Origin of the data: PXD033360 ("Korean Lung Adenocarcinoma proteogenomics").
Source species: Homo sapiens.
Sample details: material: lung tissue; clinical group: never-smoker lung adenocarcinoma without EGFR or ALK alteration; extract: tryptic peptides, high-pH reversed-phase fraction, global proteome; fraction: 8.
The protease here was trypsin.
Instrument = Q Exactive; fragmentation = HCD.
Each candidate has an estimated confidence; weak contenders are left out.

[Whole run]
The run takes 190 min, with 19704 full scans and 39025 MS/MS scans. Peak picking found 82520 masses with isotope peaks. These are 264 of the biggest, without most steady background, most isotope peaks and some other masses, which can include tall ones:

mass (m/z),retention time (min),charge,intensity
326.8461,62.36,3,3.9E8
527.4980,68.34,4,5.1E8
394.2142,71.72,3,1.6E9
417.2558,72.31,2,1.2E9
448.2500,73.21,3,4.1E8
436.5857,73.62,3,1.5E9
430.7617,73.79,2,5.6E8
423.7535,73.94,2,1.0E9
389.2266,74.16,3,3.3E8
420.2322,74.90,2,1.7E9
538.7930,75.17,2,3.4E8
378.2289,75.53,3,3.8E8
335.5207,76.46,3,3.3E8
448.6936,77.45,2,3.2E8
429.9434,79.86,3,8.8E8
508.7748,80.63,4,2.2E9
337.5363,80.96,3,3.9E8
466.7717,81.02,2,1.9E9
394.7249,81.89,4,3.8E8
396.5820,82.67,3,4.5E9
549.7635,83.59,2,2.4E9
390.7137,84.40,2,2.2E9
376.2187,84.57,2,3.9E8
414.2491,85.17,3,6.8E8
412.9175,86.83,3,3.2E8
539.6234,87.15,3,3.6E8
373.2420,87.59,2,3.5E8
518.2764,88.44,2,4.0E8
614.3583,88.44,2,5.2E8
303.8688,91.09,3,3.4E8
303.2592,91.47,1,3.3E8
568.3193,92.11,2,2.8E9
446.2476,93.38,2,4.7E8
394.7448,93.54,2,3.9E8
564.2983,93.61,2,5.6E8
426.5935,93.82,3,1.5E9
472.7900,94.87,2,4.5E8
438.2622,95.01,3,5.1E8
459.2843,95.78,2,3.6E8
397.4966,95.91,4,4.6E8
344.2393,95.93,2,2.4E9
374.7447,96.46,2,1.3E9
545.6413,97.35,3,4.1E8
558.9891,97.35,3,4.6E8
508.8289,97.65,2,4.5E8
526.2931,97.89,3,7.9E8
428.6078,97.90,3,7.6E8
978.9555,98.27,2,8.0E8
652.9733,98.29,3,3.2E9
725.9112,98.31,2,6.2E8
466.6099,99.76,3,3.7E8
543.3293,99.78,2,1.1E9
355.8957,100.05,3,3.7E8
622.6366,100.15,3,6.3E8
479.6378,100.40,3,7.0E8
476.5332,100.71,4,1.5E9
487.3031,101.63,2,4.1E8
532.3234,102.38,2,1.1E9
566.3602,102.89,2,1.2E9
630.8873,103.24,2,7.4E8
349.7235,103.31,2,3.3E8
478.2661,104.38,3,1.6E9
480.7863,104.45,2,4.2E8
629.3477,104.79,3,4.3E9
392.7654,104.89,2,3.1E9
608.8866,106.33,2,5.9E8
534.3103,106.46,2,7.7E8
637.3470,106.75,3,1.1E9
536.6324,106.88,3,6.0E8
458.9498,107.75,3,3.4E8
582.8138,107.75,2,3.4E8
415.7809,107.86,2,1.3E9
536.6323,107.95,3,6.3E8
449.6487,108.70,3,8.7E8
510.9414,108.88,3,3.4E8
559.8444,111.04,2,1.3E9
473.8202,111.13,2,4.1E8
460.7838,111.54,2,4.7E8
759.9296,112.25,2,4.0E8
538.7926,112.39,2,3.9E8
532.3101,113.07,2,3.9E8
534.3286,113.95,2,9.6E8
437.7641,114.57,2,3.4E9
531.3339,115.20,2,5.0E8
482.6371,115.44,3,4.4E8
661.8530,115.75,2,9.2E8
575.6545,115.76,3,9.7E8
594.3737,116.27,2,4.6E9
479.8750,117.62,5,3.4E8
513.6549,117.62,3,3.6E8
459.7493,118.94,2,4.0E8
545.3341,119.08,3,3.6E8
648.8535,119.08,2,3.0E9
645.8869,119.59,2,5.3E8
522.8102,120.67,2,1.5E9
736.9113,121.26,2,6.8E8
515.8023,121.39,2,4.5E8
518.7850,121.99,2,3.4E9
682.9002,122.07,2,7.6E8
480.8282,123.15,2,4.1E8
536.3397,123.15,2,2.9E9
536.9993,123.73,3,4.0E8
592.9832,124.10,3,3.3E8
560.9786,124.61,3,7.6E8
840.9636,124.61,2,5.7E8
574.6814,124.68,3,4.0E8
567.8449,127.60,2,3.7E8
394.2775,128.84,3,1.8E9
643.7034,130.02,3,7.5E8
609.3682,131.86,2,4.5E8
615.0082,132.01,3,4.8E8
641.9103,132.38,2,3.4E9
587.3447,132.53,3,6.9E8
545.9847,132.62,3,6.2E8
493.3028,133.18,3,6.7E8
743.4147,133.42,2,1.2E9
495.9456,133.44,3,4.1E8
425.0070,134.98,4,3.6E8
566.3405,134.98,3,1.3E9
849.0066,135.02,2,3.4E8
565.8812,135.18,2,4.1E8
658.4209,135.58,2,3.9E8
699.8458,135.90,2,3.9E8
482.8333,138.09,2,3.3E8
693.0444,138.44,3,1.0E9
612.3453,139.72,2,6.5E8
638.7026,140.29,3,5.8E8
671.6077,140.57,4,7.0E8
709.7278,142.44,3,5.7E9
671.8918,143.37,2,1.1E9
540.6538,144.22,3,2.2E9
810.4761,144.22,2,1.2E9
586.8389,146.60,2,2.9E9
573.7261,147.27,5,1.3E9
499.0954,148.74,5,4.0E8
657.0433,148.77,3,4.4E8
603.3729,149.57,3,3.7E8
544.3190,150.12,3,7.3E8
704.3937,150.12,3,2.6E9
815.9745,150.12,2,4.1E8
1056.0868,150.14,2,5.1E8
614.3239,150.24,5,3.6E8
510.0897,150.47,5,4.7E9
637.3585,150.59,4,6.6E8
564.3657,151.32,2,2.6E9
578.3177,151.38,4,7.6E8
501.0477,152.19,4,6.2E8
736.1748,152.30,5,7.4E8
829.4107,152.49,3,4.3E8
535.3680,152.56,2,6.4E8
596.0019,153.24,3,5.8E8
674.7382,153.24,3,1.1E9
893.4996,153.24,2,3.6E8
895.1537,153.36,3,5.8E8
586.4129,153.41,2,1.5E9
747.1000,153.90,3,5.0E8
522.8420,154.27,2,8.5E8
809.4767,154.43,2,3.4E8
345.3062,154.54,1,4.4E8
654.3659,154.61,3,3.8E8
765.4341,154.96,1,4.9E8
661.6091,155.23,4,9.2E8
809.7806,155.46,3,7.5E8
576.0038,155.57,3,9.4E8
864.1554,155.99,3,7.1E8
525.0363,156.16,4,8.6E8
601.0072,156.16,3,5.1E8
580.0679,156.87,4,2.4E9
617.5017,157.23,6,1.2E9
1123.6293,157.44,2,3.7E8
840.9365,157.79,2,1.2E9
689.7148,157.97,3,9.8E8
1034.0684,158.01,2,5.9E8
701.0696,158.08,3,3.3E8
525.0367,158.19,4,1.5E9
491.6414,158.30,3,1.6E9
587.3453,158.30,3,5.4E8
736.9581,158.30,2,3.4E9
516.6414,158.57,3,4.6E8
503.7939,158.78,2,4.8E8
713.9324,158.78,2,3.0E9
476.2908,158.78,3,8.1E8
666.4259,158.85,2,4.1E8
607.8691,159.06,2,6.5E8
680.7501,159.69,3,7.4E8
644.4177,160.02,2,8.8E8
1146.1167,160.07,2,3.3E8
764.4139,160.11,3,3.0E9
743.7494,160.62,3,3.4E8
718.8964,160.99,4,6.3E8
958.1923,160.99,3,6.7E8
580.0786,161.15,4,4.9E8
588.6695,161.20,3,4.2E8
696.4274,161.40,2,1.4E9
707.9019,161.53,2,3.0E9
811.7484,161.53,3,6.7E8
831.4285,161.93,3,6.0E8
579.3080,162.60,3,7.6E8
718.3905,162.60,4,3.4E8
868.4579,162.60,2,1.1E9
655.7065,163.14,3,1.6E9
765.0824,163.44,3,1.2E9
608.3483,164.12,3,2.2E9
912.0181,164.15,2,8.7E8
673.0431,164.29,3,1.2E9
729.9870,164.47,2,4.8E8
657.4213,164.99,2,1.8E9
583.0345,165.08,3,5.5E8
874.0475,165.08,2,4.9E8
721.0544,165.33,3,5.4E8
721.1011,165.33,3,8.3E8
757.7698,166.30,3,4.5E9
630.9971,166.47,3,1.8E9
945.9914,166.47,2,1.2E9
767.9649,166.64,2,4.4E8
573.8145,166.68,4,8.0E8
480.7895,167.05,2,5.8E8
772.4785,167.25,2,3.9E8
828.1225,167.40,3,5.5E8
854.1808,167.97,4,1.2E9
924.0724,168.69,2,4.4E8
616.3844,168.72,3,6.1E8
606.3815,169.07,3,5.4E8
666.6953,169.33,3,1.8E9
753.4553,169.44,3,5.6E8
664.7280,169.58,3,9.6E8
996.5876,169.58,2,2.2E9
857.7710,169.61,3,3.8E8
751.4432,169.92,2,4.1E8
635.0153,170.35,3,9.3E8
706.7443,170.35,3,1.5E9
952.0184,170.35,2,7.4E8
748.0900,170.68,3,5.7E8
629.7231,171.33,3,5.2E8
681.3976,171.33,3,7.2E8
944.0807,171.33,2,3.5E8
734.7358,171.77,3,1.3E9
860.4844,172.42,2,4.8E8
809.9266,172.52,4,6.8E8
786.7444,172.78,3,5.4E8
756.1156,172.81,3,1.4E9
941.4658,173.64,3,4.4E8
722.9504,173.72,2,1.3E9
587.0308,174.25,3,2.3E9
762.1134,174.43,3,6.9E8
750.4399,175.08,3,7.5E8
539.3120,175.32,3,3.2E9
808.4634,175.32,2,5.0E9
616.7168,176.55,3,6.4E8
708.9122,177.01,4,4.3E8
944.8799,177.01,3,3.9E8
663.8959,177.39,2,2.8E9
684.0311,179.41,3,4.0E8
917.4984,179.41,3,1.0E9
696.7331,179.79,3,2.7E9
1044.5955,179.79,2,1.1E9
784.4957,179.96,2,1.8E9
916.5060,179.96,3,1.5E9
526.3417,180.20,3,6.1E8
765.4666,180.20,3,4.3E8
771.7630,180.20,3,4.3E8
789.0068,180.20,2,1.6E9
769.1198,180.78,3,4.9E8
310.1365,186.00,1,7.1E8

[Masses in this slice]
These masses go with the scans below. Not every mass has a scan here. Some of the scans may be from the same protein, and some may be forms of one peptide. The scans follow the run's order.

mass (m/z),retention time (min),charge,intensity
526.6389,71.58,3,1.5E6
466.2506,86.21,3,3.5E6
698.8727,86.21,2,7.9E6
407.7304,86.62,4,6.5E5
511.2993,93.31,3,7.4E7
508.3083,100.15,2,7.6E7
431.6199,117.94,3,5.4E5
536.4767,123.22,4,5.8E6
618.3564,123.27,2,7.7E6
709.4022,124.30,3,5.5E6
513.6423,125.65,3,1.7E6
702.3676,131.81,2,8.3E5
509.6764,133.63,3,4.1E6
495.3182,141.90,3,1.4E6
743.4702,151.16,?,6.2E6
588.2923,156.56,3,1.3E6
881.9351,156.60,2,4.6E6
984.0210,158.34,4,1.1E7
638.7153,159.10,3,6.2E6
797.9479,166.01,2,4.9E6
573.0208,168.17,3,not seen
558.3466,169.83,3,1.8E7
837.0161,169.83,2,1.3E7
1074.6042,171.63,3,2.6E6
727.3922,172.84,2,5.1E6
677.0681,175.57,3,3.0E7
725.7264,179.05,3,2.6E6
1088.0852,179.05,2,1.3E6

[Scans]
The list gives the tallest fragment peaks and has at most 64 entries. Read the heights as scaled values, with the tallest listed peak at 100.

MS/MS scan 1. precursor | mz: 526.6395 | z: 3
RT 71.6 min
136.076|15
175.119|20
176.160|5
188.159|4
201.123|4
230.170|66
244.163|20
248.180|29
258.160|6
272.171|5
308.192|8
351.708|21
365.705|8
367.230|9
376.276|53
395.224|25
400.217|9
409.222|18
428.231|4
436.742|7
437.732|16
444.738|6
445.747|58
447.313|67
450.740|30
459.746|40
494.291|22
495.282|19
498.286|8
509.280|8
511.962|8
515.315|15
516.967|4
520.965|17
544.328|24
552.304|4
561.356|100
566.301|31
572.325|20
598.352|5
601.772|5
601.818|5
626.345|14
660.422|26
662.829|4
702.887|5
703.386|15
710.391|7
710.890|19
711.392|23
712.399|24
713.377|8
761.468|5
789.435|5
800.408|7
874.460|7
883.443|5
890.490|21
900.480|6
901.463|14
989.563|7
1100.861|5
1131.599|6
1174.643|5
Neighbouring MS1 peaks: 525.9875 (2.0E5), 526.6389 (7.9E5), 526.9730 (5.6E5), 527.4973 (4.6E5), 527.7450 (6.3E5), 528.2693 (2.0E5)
Best candidate: [TMT6plex]-REQSSTVNAK[TMT6plex]
Est. probability: 0.99
Source protein: ATP-binding cassette sub-family F member 3 (ABCF3, Q9NUQ8)
Peak identities:
376.276 → y1
447.313 → y2
561.356 → y3
660.422 → y4
761.468 → y5
515.315 → b2
258.160 → b2++
365.705 → b4++
409.222 → b5++
459.746 → b6++
509.280 → b7++
1131.599 → b8
566.301 → b8++
601.818 → b9++
544.328 → y3-NH3
498.286 → b2-NH3
626.345 → b3-NH3
712.399 → b4-H2O
713.377 → b4-NH3
800.408 → b5-NH3
400.217 → b5-H2O++
900.480 → b6-H2O
901.463 → b6-NH3
450.740 → b6-H2O++
520.965 → parent-NH3+++
201.123 → TV internal
230.170 → cleaved tag

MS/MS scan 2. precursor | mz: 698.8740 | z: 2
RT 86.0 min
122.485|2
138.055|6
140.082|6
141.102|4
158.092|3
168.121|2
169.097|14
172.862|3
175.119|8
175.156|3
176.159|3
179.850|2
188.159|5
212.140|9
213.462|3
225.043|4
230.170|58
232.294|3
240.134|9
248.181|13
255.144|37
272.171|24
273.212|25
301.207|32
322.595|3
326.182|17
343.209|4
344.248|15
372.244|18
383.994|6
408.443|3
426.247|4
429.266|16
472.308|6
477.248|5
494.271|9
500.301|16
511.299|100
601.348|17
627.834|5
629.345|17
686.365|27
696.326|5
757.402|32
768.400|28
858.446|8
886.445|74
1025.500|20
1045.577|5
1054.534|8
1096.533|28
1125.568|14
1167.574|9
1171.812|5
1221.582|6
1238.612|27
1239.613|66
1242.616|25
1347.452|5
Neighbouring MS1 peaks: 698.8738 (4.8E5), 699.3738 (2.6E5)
Best candidate: [TMT6plex]-AAGAEGAEPAAPR
Est. probability: 0.99
Source protein: Isoform 2 of NHS-like protein 3 (NHSL3, Q9P206-2)
Peak identities:
175.119 → y1
272.171 → y2
343.209 → y3
511.299 → y5
768.400 → y8
1025.500 → y11
1096.533 → y12
301.207 → b1
372.244 → b2
429.266 → b3
500.301 → b4
629.345 → b5
686.365 → b6
757.402 → b7
886.445 → b8
1054.534 → b10
1125.568 → b11
158.092 → y1-NH3
255.144 → y2-NH3
326.182 → y3-NH3
494.271 → y5-NH3
273.212 → a1
344.248 → a2
472.308 → a4
601.348 → a5
858.446 → a8
141.102 → PA-CO internal
169.097 → PA internal
240.134 → PAA internal
230.170 → cleaved tag

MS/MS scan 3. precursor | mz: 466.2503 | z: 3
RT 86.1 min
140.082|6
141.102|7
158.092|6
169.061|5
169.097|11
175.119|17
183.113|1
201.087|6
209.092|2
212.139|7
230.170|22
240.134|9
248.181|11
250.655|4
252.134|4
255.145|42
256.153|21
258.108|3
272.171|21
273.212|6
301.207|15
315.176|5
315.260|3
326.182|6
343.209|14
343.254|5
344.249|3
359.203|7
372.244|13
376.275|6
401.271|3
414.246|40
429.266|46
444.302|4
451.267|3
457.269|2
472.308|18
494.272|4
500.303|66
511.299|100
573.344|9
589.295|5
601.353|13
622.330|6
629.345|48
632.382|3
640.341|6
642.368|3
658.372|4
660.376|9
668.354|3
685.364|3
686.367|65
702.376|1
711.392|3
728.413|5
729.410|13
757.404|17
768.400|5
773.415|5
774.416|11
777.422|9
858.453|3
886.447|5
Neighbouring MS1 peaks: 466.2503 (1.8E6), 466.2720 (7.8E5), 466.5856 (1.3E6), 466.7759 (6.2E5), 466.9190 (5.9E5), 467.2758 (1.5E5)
Same neutral mass as scan 2, in a different charge state and at about the same time. The peaks in common include scan 2's b6, b7, b8, y1, y2, y3, y5 and y8.
Best candidate: [TMT6plex]-AAGAEGAEPAAPR
Est. probability: 0.99
Source protein: Isoform 2 of NHS-like protein 3 (NHSL3, Q9P206-2)
Peak identities:
175.119 → y1
272.171 → y2
343.209 → y3
414.246 → y4
511.299 → y5
256.153 → y5++
640.341 → y6
768.400 → y8
301.207 → b1
372.244 → b2
429.266 → b3
500.303 → b4
629.345 → b5
686.367 → b6
757.404 → b7
886.447 → b8
158.092 → y1-NH3
255.145 → y2-NH3
326.182 → y3-NH3
494.272 → y5-NH3
622.330 → y6-H2O
668.354 → b6-H2O
273.212 → a1
344.249 → a2
401.271 → a3
472.308 → a4
601.353 → a5
658.372 → a6
729.410 → a7
858.453 → a8
141.102 → PA-CO internal
169.097 → PA internal
201.087 → AE internal
240.134 → PAA internal
258.108 → GAE internal
230.170 → cleaved tag

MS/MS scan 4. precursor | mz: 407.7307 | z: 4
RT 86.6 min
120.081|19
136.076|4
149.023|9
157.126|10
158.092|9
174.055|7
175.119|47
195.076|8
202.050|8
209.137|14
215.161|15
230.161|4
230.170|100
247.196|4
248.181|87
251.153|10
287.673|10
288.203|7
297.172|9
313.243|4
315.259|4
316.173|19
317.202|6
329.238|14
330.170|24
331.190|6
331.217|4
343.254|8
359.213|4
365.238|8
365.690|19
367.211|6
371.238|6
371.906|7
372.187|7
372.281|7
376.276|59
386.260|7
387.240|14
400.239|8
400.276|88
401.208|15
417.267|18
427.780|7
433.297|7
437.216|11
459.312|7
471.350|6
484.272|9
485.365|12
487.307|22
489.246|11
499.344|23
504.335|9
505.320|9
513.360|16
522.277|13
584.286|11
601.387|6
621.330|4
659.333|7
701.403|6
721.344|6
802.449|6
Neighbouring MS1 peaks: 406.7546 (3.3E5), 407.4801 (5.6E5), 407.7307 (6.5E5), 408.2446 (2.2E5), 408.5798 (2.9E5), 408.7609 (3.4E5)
Best candidate: [TMT6plex]-EYHAAPQPQK[TMT6plex] selected as M+1
Est. probability: 0.99
Source protein: Unconventional myosin-XIX (MYO19, Q96H55)
Peak identities:
376.276 → y1
504.335 → y2
601.387 → y3
359.213 → b1
522.277 → b2
659.333 → b3
330.170 → b3++
365.690 → b4++
401.208 → b5++
487.307 → y2-NH3
331.217 → a1
136.076 → immonium Y
230.170 → cleaved tag

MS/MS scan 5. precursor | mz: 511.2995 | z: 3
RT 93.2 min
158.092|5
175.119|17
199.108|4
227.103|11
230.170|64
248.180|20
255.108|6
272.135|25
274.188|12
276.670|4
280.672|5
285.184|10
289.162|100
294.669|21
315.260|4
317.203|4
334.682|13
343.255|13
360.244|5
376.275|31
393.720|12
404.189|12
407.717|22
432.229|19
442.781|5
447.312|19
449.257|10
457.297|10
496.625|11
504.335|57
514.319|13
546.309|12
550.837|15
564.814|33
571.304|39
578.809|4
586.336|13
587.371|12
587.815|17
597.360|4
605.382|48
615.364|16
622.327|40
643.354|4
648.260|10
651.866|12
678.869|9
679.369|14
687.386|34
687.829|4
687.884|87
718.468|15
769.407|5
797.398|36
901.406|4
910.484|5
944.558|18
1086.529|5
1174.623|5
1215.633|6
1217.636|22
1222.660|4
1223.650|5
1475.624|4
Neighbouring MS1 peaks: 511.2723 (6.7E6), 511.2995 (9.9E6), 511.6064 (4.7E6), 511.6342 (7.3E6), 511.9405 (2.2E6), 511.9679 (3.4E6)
Best candidate: [TMT6plex]-SDRPELTGAK[TMT6plex]
Est. probability: 0.99
Source protein: Electron transfer flavoprotein subunit alpha, mitochondrial (ETFA, P13804)
Peak identities:
376.275 → y1
447.312 → y2
504.335 → y3
605.382 → y4
718.468 → y5
944.558 → y7
550.837 → y8++
317.203 → b1
432.229 → b2
294.669 → b3++
407.717 → b5++
578.809 → b9++
587.371 → y4-H2O
571.304 → b3-NH3
334.682 → b4-NH3++
797.398 → b5-NH3
910.484 → b6-NH3
230.170 → cleaved tag

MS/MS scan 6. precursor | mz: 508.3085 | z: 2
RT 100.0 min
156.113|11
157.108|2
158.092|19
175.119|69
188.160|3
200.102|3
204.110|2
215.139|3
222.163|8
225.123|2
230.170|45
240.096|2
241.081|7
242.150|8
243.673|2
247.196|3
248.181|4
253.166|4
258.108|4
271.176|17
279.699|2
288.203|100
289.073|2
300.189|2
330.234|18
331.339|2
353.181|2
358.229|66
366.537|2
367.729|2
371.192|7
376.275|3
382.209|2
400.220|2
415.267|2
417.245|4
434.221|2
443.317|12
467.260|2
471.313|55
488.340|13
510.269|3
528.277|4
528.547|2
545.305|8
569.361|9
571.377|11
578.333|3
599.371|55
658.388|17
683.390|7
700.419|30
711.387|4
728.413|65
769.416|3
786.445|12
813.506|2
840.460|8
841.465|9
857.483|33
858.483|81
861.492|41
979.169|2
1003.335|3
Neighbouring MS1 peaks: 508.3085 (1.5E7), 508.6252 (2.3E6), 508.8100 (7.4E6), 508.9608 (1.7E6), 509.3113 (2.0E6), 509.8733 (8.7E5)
Best candidate: [TMT6plex]-AGLQELR
Est. probability: 0.95
Source protein: Isoform 3 of Protein NDRG4 (NDRG4, Q9ULP0-3) (or a close relative)
Peak identities:
175.119 → y1
288.203 → y2
417.245 → y3
545.305 → y4
658.388 → y5
358.229 → b2
471.313 → b3
599.371 → b4
728.413 → b5
157.108 → y1-H2O
158.092 → y1-NH3
271.176 → y2-NH3
400.220 → y3-NH3
528.277 → y4-NH3
711.387 → b5-NH3
330.234 → a2
443.317 → a3
571.377 → a4
700.419 → a5
240.096 → QE-H2O internal
242.150 → LQ internal
258.108 → QE internal
353.181 → LQE-H2O internal
371.192 → LQE internal
230.170 → cleaved tag

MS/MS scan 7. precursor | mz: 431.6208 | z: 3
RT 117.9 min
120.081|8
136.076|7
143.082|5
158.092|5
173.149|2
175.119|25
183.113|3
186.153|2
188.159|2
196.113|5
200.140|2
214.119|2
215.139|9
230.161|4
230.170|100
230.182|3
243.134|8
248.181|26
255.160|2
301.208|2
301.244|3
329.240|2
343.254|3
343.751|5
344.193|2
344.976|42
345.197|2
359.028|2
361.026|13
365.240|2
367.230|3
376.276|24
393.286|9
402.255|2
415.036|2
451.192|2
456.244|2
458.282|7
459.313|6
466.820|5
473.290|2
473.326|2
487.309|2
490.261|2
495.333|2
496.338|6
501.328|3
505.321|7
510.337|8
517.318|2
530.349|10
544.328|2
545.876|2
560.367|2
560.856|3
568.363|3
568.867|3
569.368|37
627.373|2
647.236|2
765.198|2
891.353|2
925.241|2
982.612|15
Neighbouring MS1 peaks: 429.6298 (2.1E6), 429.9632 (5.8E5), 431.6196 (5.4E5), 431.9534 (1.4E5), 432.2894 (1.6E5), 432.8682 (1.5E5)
Best candidate: [TMT6plex]-VK[TMT6plex]VFSVR
Est. probability: 0.85
Other possibilities: other (0.15)
Source protein: Electron transfer flavoprotein subunit alpha, mitochondrial (ETFA, P13804)
Peak identities:
175.119 → y1
329.240 → b1
343.751 → b2++
393.286 → b3++
466.820 → b4++
510.337 → b5++
158.092 → y1-NH3
344.193 → y3-NH3
501.328 → b5-H2O++
301.244 → a1
120.081 → immonium F
230.170 → cleaved tag

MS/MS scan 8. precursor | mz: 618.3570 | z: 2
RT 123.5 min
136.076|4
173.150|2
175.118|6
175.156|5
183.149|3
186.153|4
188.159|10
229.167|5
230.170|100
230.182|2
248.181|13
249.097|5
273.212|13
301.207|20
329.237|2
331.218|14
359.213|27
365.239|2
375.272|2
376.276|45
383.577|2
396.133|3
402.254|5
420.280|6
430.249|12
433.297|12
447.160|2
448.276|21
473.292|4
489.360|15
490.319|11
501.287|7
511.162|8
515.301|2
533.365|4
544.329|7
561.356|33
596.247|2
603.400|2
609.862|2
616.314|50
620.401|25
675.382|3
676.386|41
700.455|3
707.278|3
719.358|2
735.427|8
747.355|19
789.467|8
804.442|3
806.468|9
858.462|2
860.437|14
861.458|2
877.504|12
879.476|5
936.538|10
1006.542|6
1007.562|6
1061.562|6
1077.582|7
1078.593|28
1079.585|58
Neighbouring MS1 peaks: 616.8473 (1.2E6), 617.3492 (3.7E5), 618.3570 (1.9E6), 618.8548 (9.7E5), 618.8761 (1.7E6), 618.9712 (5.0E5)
Best candidate: [TMT6plex]-EAADMLK[TMT6plex]
Est. probability: 0.99
Source protein: Dynamin-1-like protein (DNM1L, O00429)
Peak identities:
376.276 → y1
489.360 → y2
620.401 → y3
735.427 → y4
806.468 → y5
877.504 → y6
359.213 → b1
430.249 → b2
501.287 → b3
616.314 → b4
747.355 → b5
860.437 → b6
331.218 → a1
402.254 → a2
473.292 → a3
719.358 → a5
230.170 → cleaved tag
Further peaks fit a co-eluting peptide: [TMT6plex]-AFIDQGK[TMT6plex] [z=2] - y2 433.297, b2 448.276, b3 561.356, b4 676.386, y5 789.467, b5 804.442, y6 936.538

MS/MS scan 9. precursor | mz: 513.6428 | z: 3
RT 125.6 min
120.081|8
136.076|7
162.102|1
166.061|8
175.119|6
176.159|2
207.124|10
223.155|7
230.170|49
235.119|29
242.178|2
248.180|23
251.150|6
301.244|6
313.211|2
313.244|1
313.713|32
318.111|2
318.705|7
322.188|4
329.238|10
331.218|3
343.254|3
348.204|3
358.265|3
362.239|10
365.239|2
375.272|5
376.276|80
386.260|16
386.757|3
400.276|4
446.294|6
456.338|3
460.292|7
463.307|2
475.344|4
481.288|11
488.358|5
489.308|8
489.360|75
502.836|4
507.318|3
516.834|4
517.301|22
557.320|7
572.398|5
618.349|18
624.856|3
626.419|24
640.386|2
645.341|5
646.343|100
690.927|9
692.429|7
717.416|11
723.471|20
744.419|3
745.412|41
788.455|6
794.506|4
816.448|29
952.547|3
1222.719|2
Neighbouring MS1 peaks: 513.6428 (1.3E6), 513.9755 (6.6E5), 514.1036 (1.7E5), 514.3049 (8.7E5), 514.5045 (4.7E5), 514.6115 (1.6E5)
Best candidate: [TMT6plex]-VGMEVAPHLK[TMT6plex]
Est. probability: 0.99
Source protein: VPS35 endosomal protein-sorting factor-like (VPS35L, Q7Z3J2)
Peak identities:
376.276 → y1
489.360 → y2
626.419 → y3
313.713 → y3++
723.471 → y4
362.239 → y4++
794.506 → y5
329.238 → b1
386.260 → b2
517.301 → b3
646.343 → b4
745.412 → b5
816.448 → b6
301.244 → a1
358.265 → a2
489.308 → a3
618.349 → a4
717.416 → a5
788.455 → a6
207.124 → PH-CO internal
223.155 → HL-CO internal
235.119 → PH internal
251.150 → HL internal
318.111 → GME internal
348.204 → PHL internal
230.170 → cleaved tag

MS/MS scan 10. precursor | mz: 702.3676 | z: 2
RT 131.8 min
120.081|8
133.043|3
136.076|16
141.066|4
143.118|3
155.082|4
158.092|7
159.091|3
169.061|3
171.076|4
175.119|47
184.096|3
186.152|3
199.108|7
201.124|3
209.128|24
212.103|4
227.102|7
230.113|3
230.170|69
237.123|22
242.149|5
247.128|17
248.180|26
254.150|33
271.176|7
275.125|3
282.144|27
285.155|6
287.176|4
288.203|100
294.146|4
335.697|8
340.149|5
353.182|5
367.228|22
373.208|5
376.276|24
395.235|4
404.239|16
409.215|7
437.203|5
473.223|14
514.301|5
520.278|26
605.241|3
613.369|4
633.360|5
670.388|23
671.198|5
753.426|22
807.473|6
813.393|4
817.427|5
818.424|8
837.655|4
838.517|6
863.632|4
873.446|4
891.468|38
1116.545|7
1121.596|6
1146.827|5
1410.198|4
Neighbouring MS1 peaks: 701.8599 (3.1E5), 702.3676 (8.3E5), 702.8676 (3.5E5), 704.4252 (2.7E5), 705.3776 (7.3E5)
Best candidate: no peptide assigned

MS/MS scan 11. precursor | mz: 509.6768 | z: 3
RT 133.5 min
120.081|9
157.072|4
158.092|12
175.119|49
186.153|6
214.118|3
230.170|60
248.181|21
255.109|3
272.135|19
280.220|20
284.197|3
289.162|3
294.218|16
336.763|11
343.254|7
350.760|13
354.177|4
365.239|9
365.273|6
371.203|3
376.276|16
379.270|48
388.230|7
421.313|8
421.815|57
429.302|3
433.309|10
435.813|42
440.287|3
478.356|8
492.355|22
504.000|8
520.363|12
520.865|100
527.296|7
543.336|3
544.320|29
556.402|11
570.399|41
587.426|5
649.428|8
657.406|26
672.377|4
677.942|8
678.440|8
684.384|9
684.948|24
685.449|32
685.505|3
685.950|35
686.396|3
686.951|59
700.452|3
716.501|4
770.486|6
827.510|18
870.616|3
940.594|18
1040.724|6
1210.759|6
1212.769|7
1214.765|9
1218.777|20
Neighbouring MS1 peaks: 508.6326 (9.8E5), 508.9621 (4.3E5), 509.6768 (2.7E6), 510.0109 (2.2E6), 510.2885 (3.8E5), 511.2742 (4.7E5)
Best candidate: [TMT6plex]-K[TMT6plex]LGIIGVVNR
Est. probability: 0.99
Source protein: Dynamin-1-like protein (DNM1L, O00429)
Peak identities:
175.119 → y1
289.162 → y2
388.230 → y3
544.320 → y5
657.406 → y6
770.486 → y7
827.510 → y8
940.594 → y9
587.426 → b1
294.218 → b1++
350.760 → b2++
379.270 → b3++
870.616 → b4
435.813 → b4++
492.355 → b5++
1040.724 → b6
520.865 → b6++
570.399 → b7++
158.092 → y1-NH3
272.135 → y2-NH3
371.203 → y3-NH3
527.296 → y5-NH3
504.000 → parent-NH3+++
214.118 → VN internal
284.197 → LGI internal
230.170 → cleaved tag

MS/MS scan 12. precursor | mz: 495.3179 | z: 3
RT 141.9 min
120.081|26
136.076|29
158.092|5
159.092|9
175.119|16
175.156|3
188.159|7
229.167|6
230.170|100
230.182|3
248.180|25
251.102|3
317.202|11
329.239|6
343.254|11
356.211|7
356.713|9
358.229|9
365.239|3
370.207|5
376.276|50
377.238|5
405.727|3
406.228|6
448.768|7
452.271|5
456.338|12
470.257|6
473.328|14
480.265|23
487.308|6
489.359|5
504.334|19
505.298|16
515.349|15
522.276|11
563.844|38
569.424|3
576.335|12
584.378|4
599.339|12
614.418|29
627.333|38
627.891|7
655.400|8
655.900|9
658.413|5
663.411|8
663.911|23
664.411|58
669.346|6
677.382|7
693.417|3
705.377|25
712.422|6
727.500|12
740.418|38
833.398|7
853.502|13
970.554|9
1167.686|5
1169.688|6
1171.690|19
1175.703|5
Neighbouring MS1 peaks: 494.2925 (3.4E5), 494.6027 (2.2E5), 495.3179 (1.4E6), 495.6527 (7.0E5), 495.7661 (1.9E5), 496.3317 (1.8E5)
Best candidate: [TMT6plex]-SYFLIVRK[TMT6plex]
Est. probability: 0.99
Source protein: Dynamin-1-like protein (DNM1L, O00429)
Peak identities:
376.276 → y1
584.378 → y7++
317.202 → b1
480.265 → b2
627.333 → b3
740.418 → b4
853.502 → b5
515.349 → y2-NH3
614.418 → y3-NH3
727.500 → y4-NH3
452.271 → a2
599.339 → a3
712.422 → a4
120.081 → immonium F
136.076 → immonium Y
230.170 → cleaved tag

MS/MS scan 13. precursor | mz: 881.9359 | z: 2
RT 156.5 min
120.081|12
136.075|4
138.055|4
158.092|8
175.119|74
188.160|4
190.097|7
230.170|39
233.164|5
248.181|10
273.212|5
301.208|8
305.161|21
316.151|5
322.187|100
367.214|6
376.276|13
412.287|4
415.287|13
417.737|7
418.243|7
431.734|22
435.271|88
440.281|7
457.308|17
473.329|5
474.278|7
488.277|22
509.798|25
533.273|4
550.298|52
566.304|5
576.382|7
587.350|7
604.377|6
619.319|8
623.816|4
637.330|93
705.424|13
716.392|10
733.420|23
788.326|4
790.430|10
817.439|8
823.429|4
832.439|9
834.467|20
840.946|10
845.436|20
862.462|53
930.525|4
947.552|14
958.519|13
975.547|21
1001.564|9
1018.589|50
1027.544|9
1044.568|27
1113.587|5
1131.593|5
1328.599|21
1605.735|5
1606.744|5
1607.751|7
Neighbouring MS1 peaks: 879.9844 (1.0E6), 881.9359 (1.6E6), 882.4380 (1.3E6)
Best candidate: [TMT6plex]-ARFEELC[Trioxidation]SDLFR
Est. probability: 0.90
Source protein: Heat shock 70 kDa protein 1A (HSPA1A, P0DMV8) (or a close relative)
Peak identities:
175.119 → y1
322.187 → y2
435.271 → y3
550.298 → y4
637.330 → y5
788.326 → y6
301.208 → b1
457.308 → b2
604.377 → b3
733.420 → b4
862.462 → b5
975.547 → b6
488.277 → b6++
1328.599 → b9
158.092 → y1-NH3
305.161 → y2-NH3
418.243 → y3-NH3
533.273 → y4-NH3
619.319 → y5-H2O
440.281 → b2-NH3
587.350 → b3-NH3
716.392 → b4-NH3
845.436 → b5-NH3
958.519 → b6-NH3
273.212 → a1
576.382 → a3
705.424 → a4
834.467 → a5
947.552 → a6
316.151 → SDL internal
120.081 → immonium F
230.170 → cleaved tag

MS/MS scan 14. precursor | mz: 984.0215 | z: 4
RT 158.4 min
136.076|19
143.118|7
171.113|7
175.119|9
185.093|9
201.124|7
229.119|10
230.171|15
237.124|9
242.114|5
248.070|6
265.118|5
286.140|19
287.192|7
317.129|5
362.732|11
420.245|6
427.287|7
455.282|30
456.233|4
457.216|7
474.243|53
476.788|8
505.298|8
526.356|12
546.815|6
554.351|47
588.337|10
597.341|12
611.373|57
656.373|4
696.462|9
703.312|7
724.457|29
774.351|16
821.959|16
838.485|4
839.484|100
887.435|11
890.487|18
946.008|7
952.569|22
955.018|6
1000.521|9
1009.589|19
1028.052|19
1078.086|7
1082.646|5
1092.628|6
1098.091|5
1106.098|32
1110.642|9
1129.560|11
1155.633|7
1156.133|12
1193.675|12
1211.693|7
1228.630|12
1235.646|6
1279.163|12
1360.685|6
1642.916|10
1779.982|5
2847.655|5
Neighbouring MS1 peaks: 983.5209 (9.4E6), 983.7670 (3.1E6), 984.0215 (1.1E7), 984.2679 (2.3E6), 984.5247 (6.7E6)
Best candidate: [TMT6plex]-AAAIGIDLGTTYSC[Carbamidomethyl]VGVFQHGK[TMT6plex]VEIIANDQGNR
Est. probability: 0.99
Source protein: Heat shock 70 kDa protein 1A (HSPA1A, P0DMV8)
Peak identities:
175.119 → y1
474.243 → y4
703.312 → y6
774.351 → y7
887.435 → y8
1000.521 → y9
1129.560 → y10
1228.630 → y11
1642.916 → y13
821.959 → y13++
1779.982 → y14
890.487 → y14++
1028.052 → y16++
1106.098 → y18++
1155.633 → y19++
1235.646 → y20++
1279.163 → y21++
1360.685 → y22++
456.233 → y4-H2O
457.216 → y4-NH3
946.008 → y15-NH3++
286.140 → GID internal
317.129 → C[Carbamidomethyl]VG internal
136.076 → immonium Y
230.171 → cleaved tag
1156.133 → y19++ 13C

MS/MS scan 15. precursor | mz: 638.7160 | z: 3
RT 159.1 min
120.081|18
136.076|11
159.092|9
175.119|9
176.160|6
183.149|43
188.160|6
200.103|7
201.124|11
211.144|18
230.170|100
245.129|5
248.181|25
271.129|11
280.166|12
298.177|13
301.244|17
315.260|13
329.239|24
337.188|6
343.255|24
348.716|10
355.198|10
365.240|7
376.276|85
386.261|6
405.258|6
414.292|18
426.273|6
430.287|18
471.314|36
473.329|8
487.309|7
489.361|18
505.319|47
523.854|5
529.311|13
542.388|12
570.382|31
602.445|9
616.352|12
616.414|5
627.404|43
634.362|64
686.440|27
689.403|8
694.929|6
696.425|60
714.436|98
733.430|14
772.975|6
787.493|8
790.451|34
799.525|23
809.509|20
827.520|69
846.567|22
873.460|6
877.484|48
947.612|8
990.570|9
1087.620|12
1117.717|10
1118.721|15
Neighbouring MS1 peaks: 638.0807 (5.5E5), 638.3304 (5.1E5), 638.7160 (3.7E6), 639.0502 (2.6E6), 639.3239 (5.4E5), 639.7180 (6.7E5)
Best candidate: [TMT6plex]-IAGVGSLPLSGVEEK[TMT6plex]
Est. probability: 0.99
Source protein: Histone-lysine N-methyltransferase 2B (KMT2B, Q9UMN6)
Peak identities:
376.276 → y1
505.319 → y2
634.362 → y3
733.430 → y4
790.451 → y5
877.484 → y6
990.570 → y7
1087.620 → y8
343.255 → b1
414.292 → b2
471.314 → b3
570.382 → b4
627.404 → b5
714.436 → b6
827.520 → b7
487.309 → y2-H2O
616.352 → y3-H2O
696.425 → b6-H2O
809.509 → b7-H2O
315.260 → a1
542.388 → a4
686.440 → a6
799.525 → a7
183.149 → LP-CO internal
201.124 → SL internal
211.144 → LP internal
280.166 → SLP-H2O internal
298.177 → SLP internal
355.198 → GSLP internal
230.170 → cleaved tag
Further peaks fit a co-eluting peptide: [TMT6plex]-VTPFILK[TMT6plex] [z=2] - b2 430.287, y2 489.361, y3 602.445, b5 787.493, y5 846.567, y6 947.612

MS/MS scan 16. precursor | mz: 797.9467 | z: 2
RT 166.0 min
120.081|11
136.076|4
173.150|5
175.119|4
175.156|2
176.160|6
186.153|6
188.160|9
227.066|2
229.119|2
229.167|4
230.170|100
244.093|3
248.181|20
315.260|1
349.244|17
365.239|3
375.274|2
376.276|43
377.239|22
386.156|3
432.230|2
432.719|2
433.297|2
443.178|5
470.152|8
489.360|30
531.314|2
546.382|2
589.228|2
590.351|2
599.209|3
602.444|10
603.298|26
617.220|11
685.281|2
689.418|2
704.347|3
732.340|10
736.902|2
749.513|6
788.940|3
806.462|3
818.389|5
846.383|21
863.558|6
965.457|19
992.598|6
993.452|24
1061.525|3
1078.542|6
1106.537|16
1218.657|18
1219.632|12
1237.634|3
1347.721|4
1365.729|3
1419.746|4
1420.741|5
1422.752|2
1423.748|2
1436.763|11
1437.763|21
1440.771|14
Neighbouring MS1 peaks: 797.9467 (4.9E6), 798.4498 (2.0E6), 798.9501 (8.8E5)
Best candidate: [TMT6plex]-FED[Dehydrated]ENFILK[TMT6plex]
Est. probability: 0.55
Other possibilities: [TMT6plex]-FE[Dehydrated]DENFILK[TMT6plex] (0.30)
Source protein: Peptidyl-prolyl cis-trans isomerase A (PPIA, P62937)
Peak identities for the leading candidate:
376.276 → y1
489.360 → y2
602.444 → y3
749.513 → y4
863.558 → y5
992.598 → y6
1218.657 → y8
377.239 → b1
603.298 → b3
732.340 → b4
846.383 → b5
993.452 → b6
1106.537 → b7
349.244 → a1
704.347 → a4
818.389 → a5
965.457 → a6
1078.542 → a7
788.940 → parent-H2O++
227.066 → ED[Dehydrated] internal
244.093 → EN internal
470.152 → ED[Dehydrated]EN internal
120.081 → immonium F
230.170 → cleaved tag

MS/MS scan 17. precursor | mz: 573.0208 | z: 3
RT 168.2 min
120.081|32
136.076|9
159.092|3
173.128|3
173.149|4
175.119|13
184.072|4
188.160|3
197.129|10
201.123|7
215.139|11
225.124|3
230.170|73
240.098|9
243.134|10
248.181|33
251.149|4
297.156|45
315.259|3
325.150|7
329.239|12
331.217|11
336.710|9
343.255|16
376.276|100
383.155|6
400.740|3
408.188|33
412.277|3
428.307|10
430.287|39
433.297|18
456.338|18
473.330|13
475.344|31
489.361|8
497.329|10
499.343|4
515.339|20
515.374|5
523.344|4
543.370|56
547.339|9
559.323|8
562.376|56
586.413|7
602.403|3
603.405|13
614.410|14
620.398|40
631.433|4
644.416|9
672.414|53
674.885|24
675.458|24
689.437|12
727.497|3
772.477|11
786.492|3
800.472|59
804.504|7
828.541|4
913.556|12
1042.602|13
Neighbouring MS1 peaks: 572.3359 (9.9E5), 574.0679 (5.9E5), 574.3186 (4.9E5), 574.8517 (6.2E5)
Best candidate: [TMT6plex]-TVLEQLELSVK[TMT6plex]
Est. probability: 0.99
Source protein: Histone acetyltransferase KAT6A (KAT6A, Q92794)
Peak identities:
376.276 → y1
475.344 → y2
562.376 → y3
675.458 → y4
804.504 → y5
331.217 → b1
430.287 → b2
543.370 → b3
672.414 → b4
800.472 → b5
913.556 → b6
1042.602 → b7
786.492 → y5-H2O
412.277 → b2-H2O
515.374 → a3
644.416 → a4
772.477 → a5
173.128 → LS-CO internal
201.123 → LS internal
215.139 → LE-CO internal
225.124 → LE-H2O internal
243.134 → LE internal
230.170 → cleaved tag

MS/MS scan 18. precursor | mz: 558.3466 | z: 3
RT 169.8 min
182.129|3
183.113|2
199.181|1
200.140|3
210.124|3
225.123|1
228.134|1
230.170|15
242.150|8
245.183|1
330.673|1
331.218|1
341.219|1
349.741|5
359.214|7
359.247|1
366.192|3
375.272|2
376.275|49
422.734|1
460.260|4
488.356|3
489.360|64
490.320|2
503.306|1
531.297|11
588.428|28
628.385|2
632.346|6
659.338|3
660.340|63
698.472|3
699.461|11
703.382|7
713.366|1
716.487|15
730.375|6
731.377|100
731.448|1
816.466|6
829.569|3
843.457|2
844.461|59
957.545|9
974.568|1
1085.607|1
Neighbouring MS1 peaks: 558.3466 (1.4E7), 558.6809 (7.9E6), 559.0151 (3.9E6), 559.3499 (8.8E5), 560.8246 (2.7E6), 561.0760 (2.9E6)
Best candidate: [TMT6plex]-ETAEALLQVLK[TMT6plex]
Est. probability: 0.99
Source protein: Methylenetetrahydrofolate reductase (NADPH) (MTHFR, P42898)
Peak identities:
376.275 → y1
489.360 → y2
245.183 → y2++
588.428 → y3
716.487 → y4
829.569 → y5
359.214 → b1
460.260 → b2
531.297 → b3
660.340 → b4
731.377 → b5
844.461 → b6
957.545 → b7
1085.607 → b8
359.247 → y1-NH3
698.472 → y4-H2O
699.461 → y4-NH3
713.366 → b5-H2O
331.218 → a1
503.306 → a3
632.346 → a4
703.382 → a5
816.466 → a6
200.140 → QV-CO internal
228.134 → QV internal
242.150 → LQ internal
341.219 → LQV internal
230.170 → cleaved tag

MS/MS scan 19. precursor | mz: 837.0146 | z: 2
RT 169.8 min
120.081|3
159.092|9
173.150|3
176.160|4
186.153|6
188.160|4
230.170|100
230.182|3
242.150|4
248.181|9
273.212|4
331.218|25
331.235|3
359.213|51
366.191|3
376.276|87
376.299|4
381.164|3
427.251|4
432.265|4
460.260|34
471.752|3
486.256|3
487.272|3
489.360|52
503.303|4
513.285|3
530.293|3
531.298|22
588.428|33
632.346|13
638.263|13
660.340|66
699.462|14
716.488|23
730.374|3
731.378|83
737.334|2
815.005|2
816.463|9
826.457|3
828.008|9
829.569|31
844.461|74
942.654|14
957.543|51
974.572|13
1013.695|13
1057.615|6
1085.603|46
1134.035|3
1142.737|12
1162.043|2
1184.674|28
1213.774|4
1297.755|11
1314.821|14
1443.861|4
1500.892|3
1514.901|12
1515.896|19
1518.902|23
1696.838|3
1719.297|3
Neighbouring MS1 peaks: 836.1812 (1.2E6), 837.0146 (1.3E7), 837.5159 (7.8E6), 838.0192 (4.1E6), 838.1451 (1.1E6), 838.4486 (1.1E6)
The same neutral mass as scan 18, at another charge and at about the same time. Recurring here: that scan's b6, b7, b8, y1, y2, y3, y4 and y5.
Best candidate: [TMT6plex]-ETAEALLQVLK[TMT6plex]
Est. probability: 0.99
Source protein: Methylenetetrahydrofolate reductase (NADPH) (MTHFR, P42898)
Peak identities:
376.276 → y1
489.360 → y2
588.428 → y3
716.488 → y4
829.569 → y5
942.654 → y6
1013.695 → y7
1142.737 → y8
1213.774 → y9
1314.821 → y10
359.213 → b1
460.260 → b2
531.298 → b3
660.340 → b4
731.378 → b5
844.461 → b6
957.543 → b7
1085.603 → b8
1184.674 → b9
1297.755 → b10
699.462 → y4-NH3
513.285 → b3-H2O
826.457 → b6-H2O
331.218 → a1
432.265 → a2
503.303 → a3
632.346 → a4
816.463 → a6
1057.615 → a8
828.008 → parent-H2O++
242.150 → LQ internal
230.170 → cleaved tag

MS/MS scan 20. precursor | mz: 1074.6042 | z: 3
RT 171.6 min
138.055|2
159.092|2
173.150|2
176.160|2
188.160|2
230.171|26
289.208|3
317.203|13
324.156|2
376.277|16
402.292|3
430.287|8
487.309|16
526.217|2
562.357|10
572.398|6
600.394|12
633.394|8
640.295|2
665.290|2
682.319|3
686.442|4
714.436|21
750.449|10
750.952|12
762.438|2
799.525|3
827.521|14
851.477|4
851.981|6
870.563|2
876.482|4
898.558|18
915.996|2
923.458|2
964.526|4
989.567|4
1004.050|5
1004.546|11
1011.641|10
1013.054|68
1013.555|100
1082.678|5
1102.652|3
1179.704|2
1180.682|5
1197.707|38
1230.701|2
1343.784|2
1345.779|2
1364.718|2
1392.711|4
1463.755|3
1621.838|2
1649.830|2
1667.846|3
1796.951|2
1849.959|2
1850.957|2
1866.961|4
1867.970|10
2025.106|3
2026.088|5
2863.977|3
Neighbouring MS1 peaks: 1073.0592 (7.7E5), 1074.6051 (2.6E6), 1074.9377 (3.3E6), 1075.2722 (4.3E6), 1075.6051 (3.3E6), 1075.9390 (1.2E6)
Best candidate: [TMT6plex]-SLGLNLALADPPESDRLQILNEAWK[TMT6plex]
Est. probability: 0.99
Source protein: VPS35 endosomal protein-sorting factor-like (VPS35L, Q7Z3J2)
Peak identities:
376.277 → y1
562.357 → y2
633.394 → y3
762.438 → y4
876.482 → y5
989.567 → y6
1102.652 → y7
1230.701 → y8
1343.784 → y9
750.449 → y10++
851.477 → y12++
915.996 → y13++
964.526 → y14++
2025.106 → y15
1013.054 → y15++
317.203 → b1
430.287 → b2
487.309 → b3
600.394 → b4
714.436 → b5
827.521 → b6
898.558 → b7
1011.641 → b8
1082.678 → b9
1197.707 → b10
1004.050 → y15-H2O++
1004.546 → y15-NH3++
1179.704 → b10-H2O
1180.682 → b10-NH3
289.208 → a1
402.292 → a2
572.398 → a4
686.442 → a5
799.525 → a6
870.563 → a7
324.156 → PPE internal
526.217 → PPESD internal
682.319 → PPESDR internal
159.092 → immonium W
230.171 → cleaved tag
750.952 → y10++ 13C
851.981 → y12++ 13C
1013.555 → y15++ 13C

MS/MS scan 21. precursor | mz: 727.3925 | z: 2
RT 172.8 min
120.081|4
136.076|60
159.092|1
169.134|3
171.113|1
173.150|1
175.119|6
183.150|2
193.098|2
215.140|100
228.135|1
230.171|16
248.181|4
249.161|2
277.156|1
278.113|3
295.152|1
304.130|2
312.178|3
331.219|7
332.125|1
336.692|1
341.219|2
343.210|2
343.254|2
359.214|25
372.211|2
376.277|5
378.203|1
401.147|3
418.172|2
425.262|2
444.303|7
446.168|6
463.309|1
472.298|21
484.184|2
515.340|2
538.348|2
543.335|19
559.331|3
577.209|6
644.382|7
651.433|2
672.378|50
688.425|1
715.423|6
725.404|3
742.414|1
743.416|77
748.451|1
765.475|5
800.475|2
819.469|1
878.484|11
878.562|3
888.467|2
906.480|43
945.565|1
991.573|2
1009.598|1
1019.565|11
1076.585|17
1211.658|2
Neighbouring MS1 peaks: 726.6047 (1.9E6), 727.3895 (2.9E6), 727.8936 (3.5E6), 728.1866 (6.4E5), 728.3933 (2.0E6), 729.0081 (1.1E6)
Best candidate: [TMT6plex]-EIAEAYLGYPV
Est. probability: 0.99
Source protein: Heat shock 70 kDa protein 1A (HSPA1A, P0DMV8)
Peak identities:
215.140 → y2
378.203 → y3
359.214 → b1
472.298 → b2
543.335 → b3
672.378 → b4
743.416 → b5
906.480 → b6
1019.565 → b7
1076.585 → b8
725.404 → b5-H2O
888.467 → b6-H2O
331.219 → a1
444.303 → a2
515.340 → a3
644.382 → a4
715.423 → a5
878.484 → a6
991.573 → a7
171.113 → LG internal
249.161 → YL-CO internal
277.156 → YL internal
136.076 → immonium Y
230.171 → cleaved tag

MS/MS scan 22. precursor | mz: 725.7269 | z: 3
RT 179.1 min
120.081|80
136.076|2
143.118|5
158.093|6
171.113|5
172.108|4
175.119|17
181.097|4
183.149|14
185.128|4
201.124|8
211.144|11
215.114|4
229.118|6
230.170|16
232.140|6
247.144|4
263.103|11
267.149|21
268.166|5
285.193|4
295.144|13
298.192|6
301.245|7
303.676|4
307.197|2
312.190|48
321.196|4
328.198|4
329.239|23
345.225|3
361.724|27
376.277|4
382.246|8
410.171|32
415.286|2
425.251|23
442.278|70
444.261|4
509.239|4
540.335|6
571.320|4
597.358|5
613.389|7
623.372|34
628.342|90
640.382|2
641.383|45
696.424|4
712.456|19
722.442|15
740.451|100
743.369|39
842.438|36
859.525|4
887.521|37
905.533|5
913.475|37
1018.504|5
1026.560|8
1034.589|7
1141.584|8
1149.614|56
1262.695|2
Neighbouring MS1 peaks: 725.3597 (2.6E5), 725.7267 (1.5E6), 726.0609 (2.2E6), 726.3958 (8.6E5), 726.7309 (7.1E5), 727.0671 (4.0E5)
Best candidate: [TMT6plex]-VNPTVFFDIAVDGEPLGR
Est. probability: 0.99
Source protein: Peptidyl-prolyl cis-trans isomerase A (PPIA, P62937)
Peak identities:
175.119 → y1
232.140 → y2
345.225 → y3
442.278 → y4
571.320 → y5
628.342 → y6
743.369 → y7
842.438 → y8
913.475 → y9
1026.560 → y10
1141.584 → y11
329.239 → b1
540.335 → b3
641.383 → b4
740.451 → b5
887.521 → b6
1034.589 → b7
1149.614 → b8
1262.695 → b9
158.093 → y1-NH3
215.114 → y2-NH3
328.198 → y3-NH3
425.251 → y4-NH3
623.372 → b4-H2O
722.442 → b5-H2O
301.245 → a1
415.286 → a2
613.389 → a4
712.456 → a5
859.525 → a6
143.118 → AV-CO internal
171.113 → AV internal
183.149 → PL-CO internal
185.128 → IA internal
201.124 → TV internal
211.144 → PL internal
229.118 → DI internal
247.144 → VF internal
263.103 → FD internal
267.149 → FF-CO internal
268.166 → PLG internal
295.144 → FF internal
410.171 → FFD internal
509.239 → VFFD internal
120.081 → immonium F
230.170 → cleaved tag

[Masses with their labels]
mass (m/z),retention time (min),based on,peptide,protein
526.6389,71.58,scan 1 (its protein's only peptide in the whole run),[TMT6plex]-REQSSTVNAK[TMT6plex],ABCF3 (rests on one peptide)
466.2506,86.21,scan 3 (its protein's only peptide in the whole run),[TMT6plex]-AAGAEGAEPAAPR,NHSL3 (rests on one peptide)
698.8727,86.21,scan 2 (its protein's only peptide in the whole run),[TMT6plex]-AAGAEGAEPAAPR,NHSL3 (rests on one peptide)
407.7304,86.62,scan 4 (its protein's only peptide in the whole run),[TMT6plex]-EYHAAPQPQK[TMT6plex] selected as M+1,MYO19 (rests on one peptide)
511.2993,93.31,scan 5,[TMT6plex]-SDRPELTGAK[TMT6plex],ETFA
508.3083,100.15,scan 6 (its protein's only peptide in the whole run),[TMT6plex]-AGLQELR,NDRG4 (or a close relative) (rests on one peptide)
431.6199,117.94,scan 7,[TMT6plex]-VK[TMT6plex]VFSVR,ETFA
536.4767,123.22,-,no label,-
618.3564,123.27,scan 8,[TMT6plex]-EAADMLK[TMT6plex],DNM1L
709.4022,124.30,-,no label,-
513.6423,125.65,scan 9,[TMT6plex]-VGMEVAPHLK[TMT6plex],VPS35L
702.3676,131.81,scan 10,no label,-
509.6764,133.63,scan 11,[TMT6plex]-K[TMT6plex]LGIIGVVNR,DNM1L
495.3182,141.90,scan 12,[TMT6plex]-SYFLIVRK[TMT6plex],DNM1L
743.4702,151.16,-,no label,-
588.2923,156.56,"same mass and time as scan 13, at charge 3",[TMT6plex]-ARFEELC[Trioxidation]SDLFR,HSPA1A (or a close relative)
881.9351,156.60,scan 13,[TMT6plex]-ARFEELC[Trioxidation]SDLFR,HSPA1A (or a close relative)
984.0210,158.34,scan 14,[TMT6plex]-AAAIGIDLGTTYSC[Carbamidomethyl]VGVFQHGK[TMT6plex]VEIIANDQGNR,HSPA1A
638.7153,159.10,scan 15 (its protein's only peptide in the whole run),[TMT6plex]-IAGVGSLPLSGVEEK[TMT6plex],KMT2B (rests on one peptide)
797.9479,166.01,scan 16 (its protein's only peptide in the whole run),[TMT6plex]-FED[Dehydrated]ENFILK[TMT6plex] (site uncertain),PPIA (rests on one peptide)
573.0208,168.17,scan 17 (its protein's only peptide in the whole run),[TMT6plex]-TVLEQLELSVK[TMT6plex],KAT6A (rests on one peptide)
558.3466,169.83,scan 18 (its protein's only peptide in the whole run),[TMT6plex]-ETAEALLQVLK[TMT6plex],MTHFR (rests on one peptide)
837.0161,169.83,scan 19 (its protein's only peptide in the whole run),[TMT6plex]-ETAEALLQVLK[TMT6plex],MTHFR (rests on one peptide)
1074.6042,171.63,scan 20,[TMT6plex]-SLGLNLALADPPESDRLQILNEAWK[TMT6plex],VPS35L
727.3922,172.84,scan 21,[TMT6plex]-EIAEAYLGYPV,HSPA1A
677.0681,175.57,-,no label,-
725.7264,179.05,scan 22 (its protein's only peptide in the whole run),[TMT6plex]-VNPTVFFDIAVDGEPLGR,PPIA (rests on one peptide)
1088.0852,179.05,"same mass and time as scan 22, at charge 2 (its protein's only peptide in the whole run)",[TMT6plex]-VNPTVFFDIAVDGEPLGR,PPIA (rests on one peptide)

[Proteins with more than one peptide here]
- Scans 5 and 7: 2 peptides of Electron transfer flavoprotein subunit alpha, mitochondrial (ETFA, P13804). These scans cover residues 163-169 and 207-216 of its 333 residues.
- Scans 8, 11 and 12: 3 peptides of Dynamin-1-like protein (DNM1L, O00429). These scans cover residues 238-247, 653-660 and 712-718 of its 736 residues.
- Scans 9 and 20: 2 peptides of VPS35 endosomal protein-sorting factor-like (VPS35L, Q7Z3J2). These scans cover residues 342-351 and 467-491 of its 963 residues.
- Scans 13, 14 and 21: 3 peptides of Heat shock 70 kDa protein 1A (HSPA1A, P0DMV8). These scans cover residues 4-36, 129-139 and 300-311 of its 641 residues. 1 of the peptides could also come from a close relative.
- Scans 16 and 22: 2 peptides of Peptidyl-prolyl cis-trans isomerase A (PPIA, P62937). These scans cover residues 2-19 and 83-91 of its 165 residues.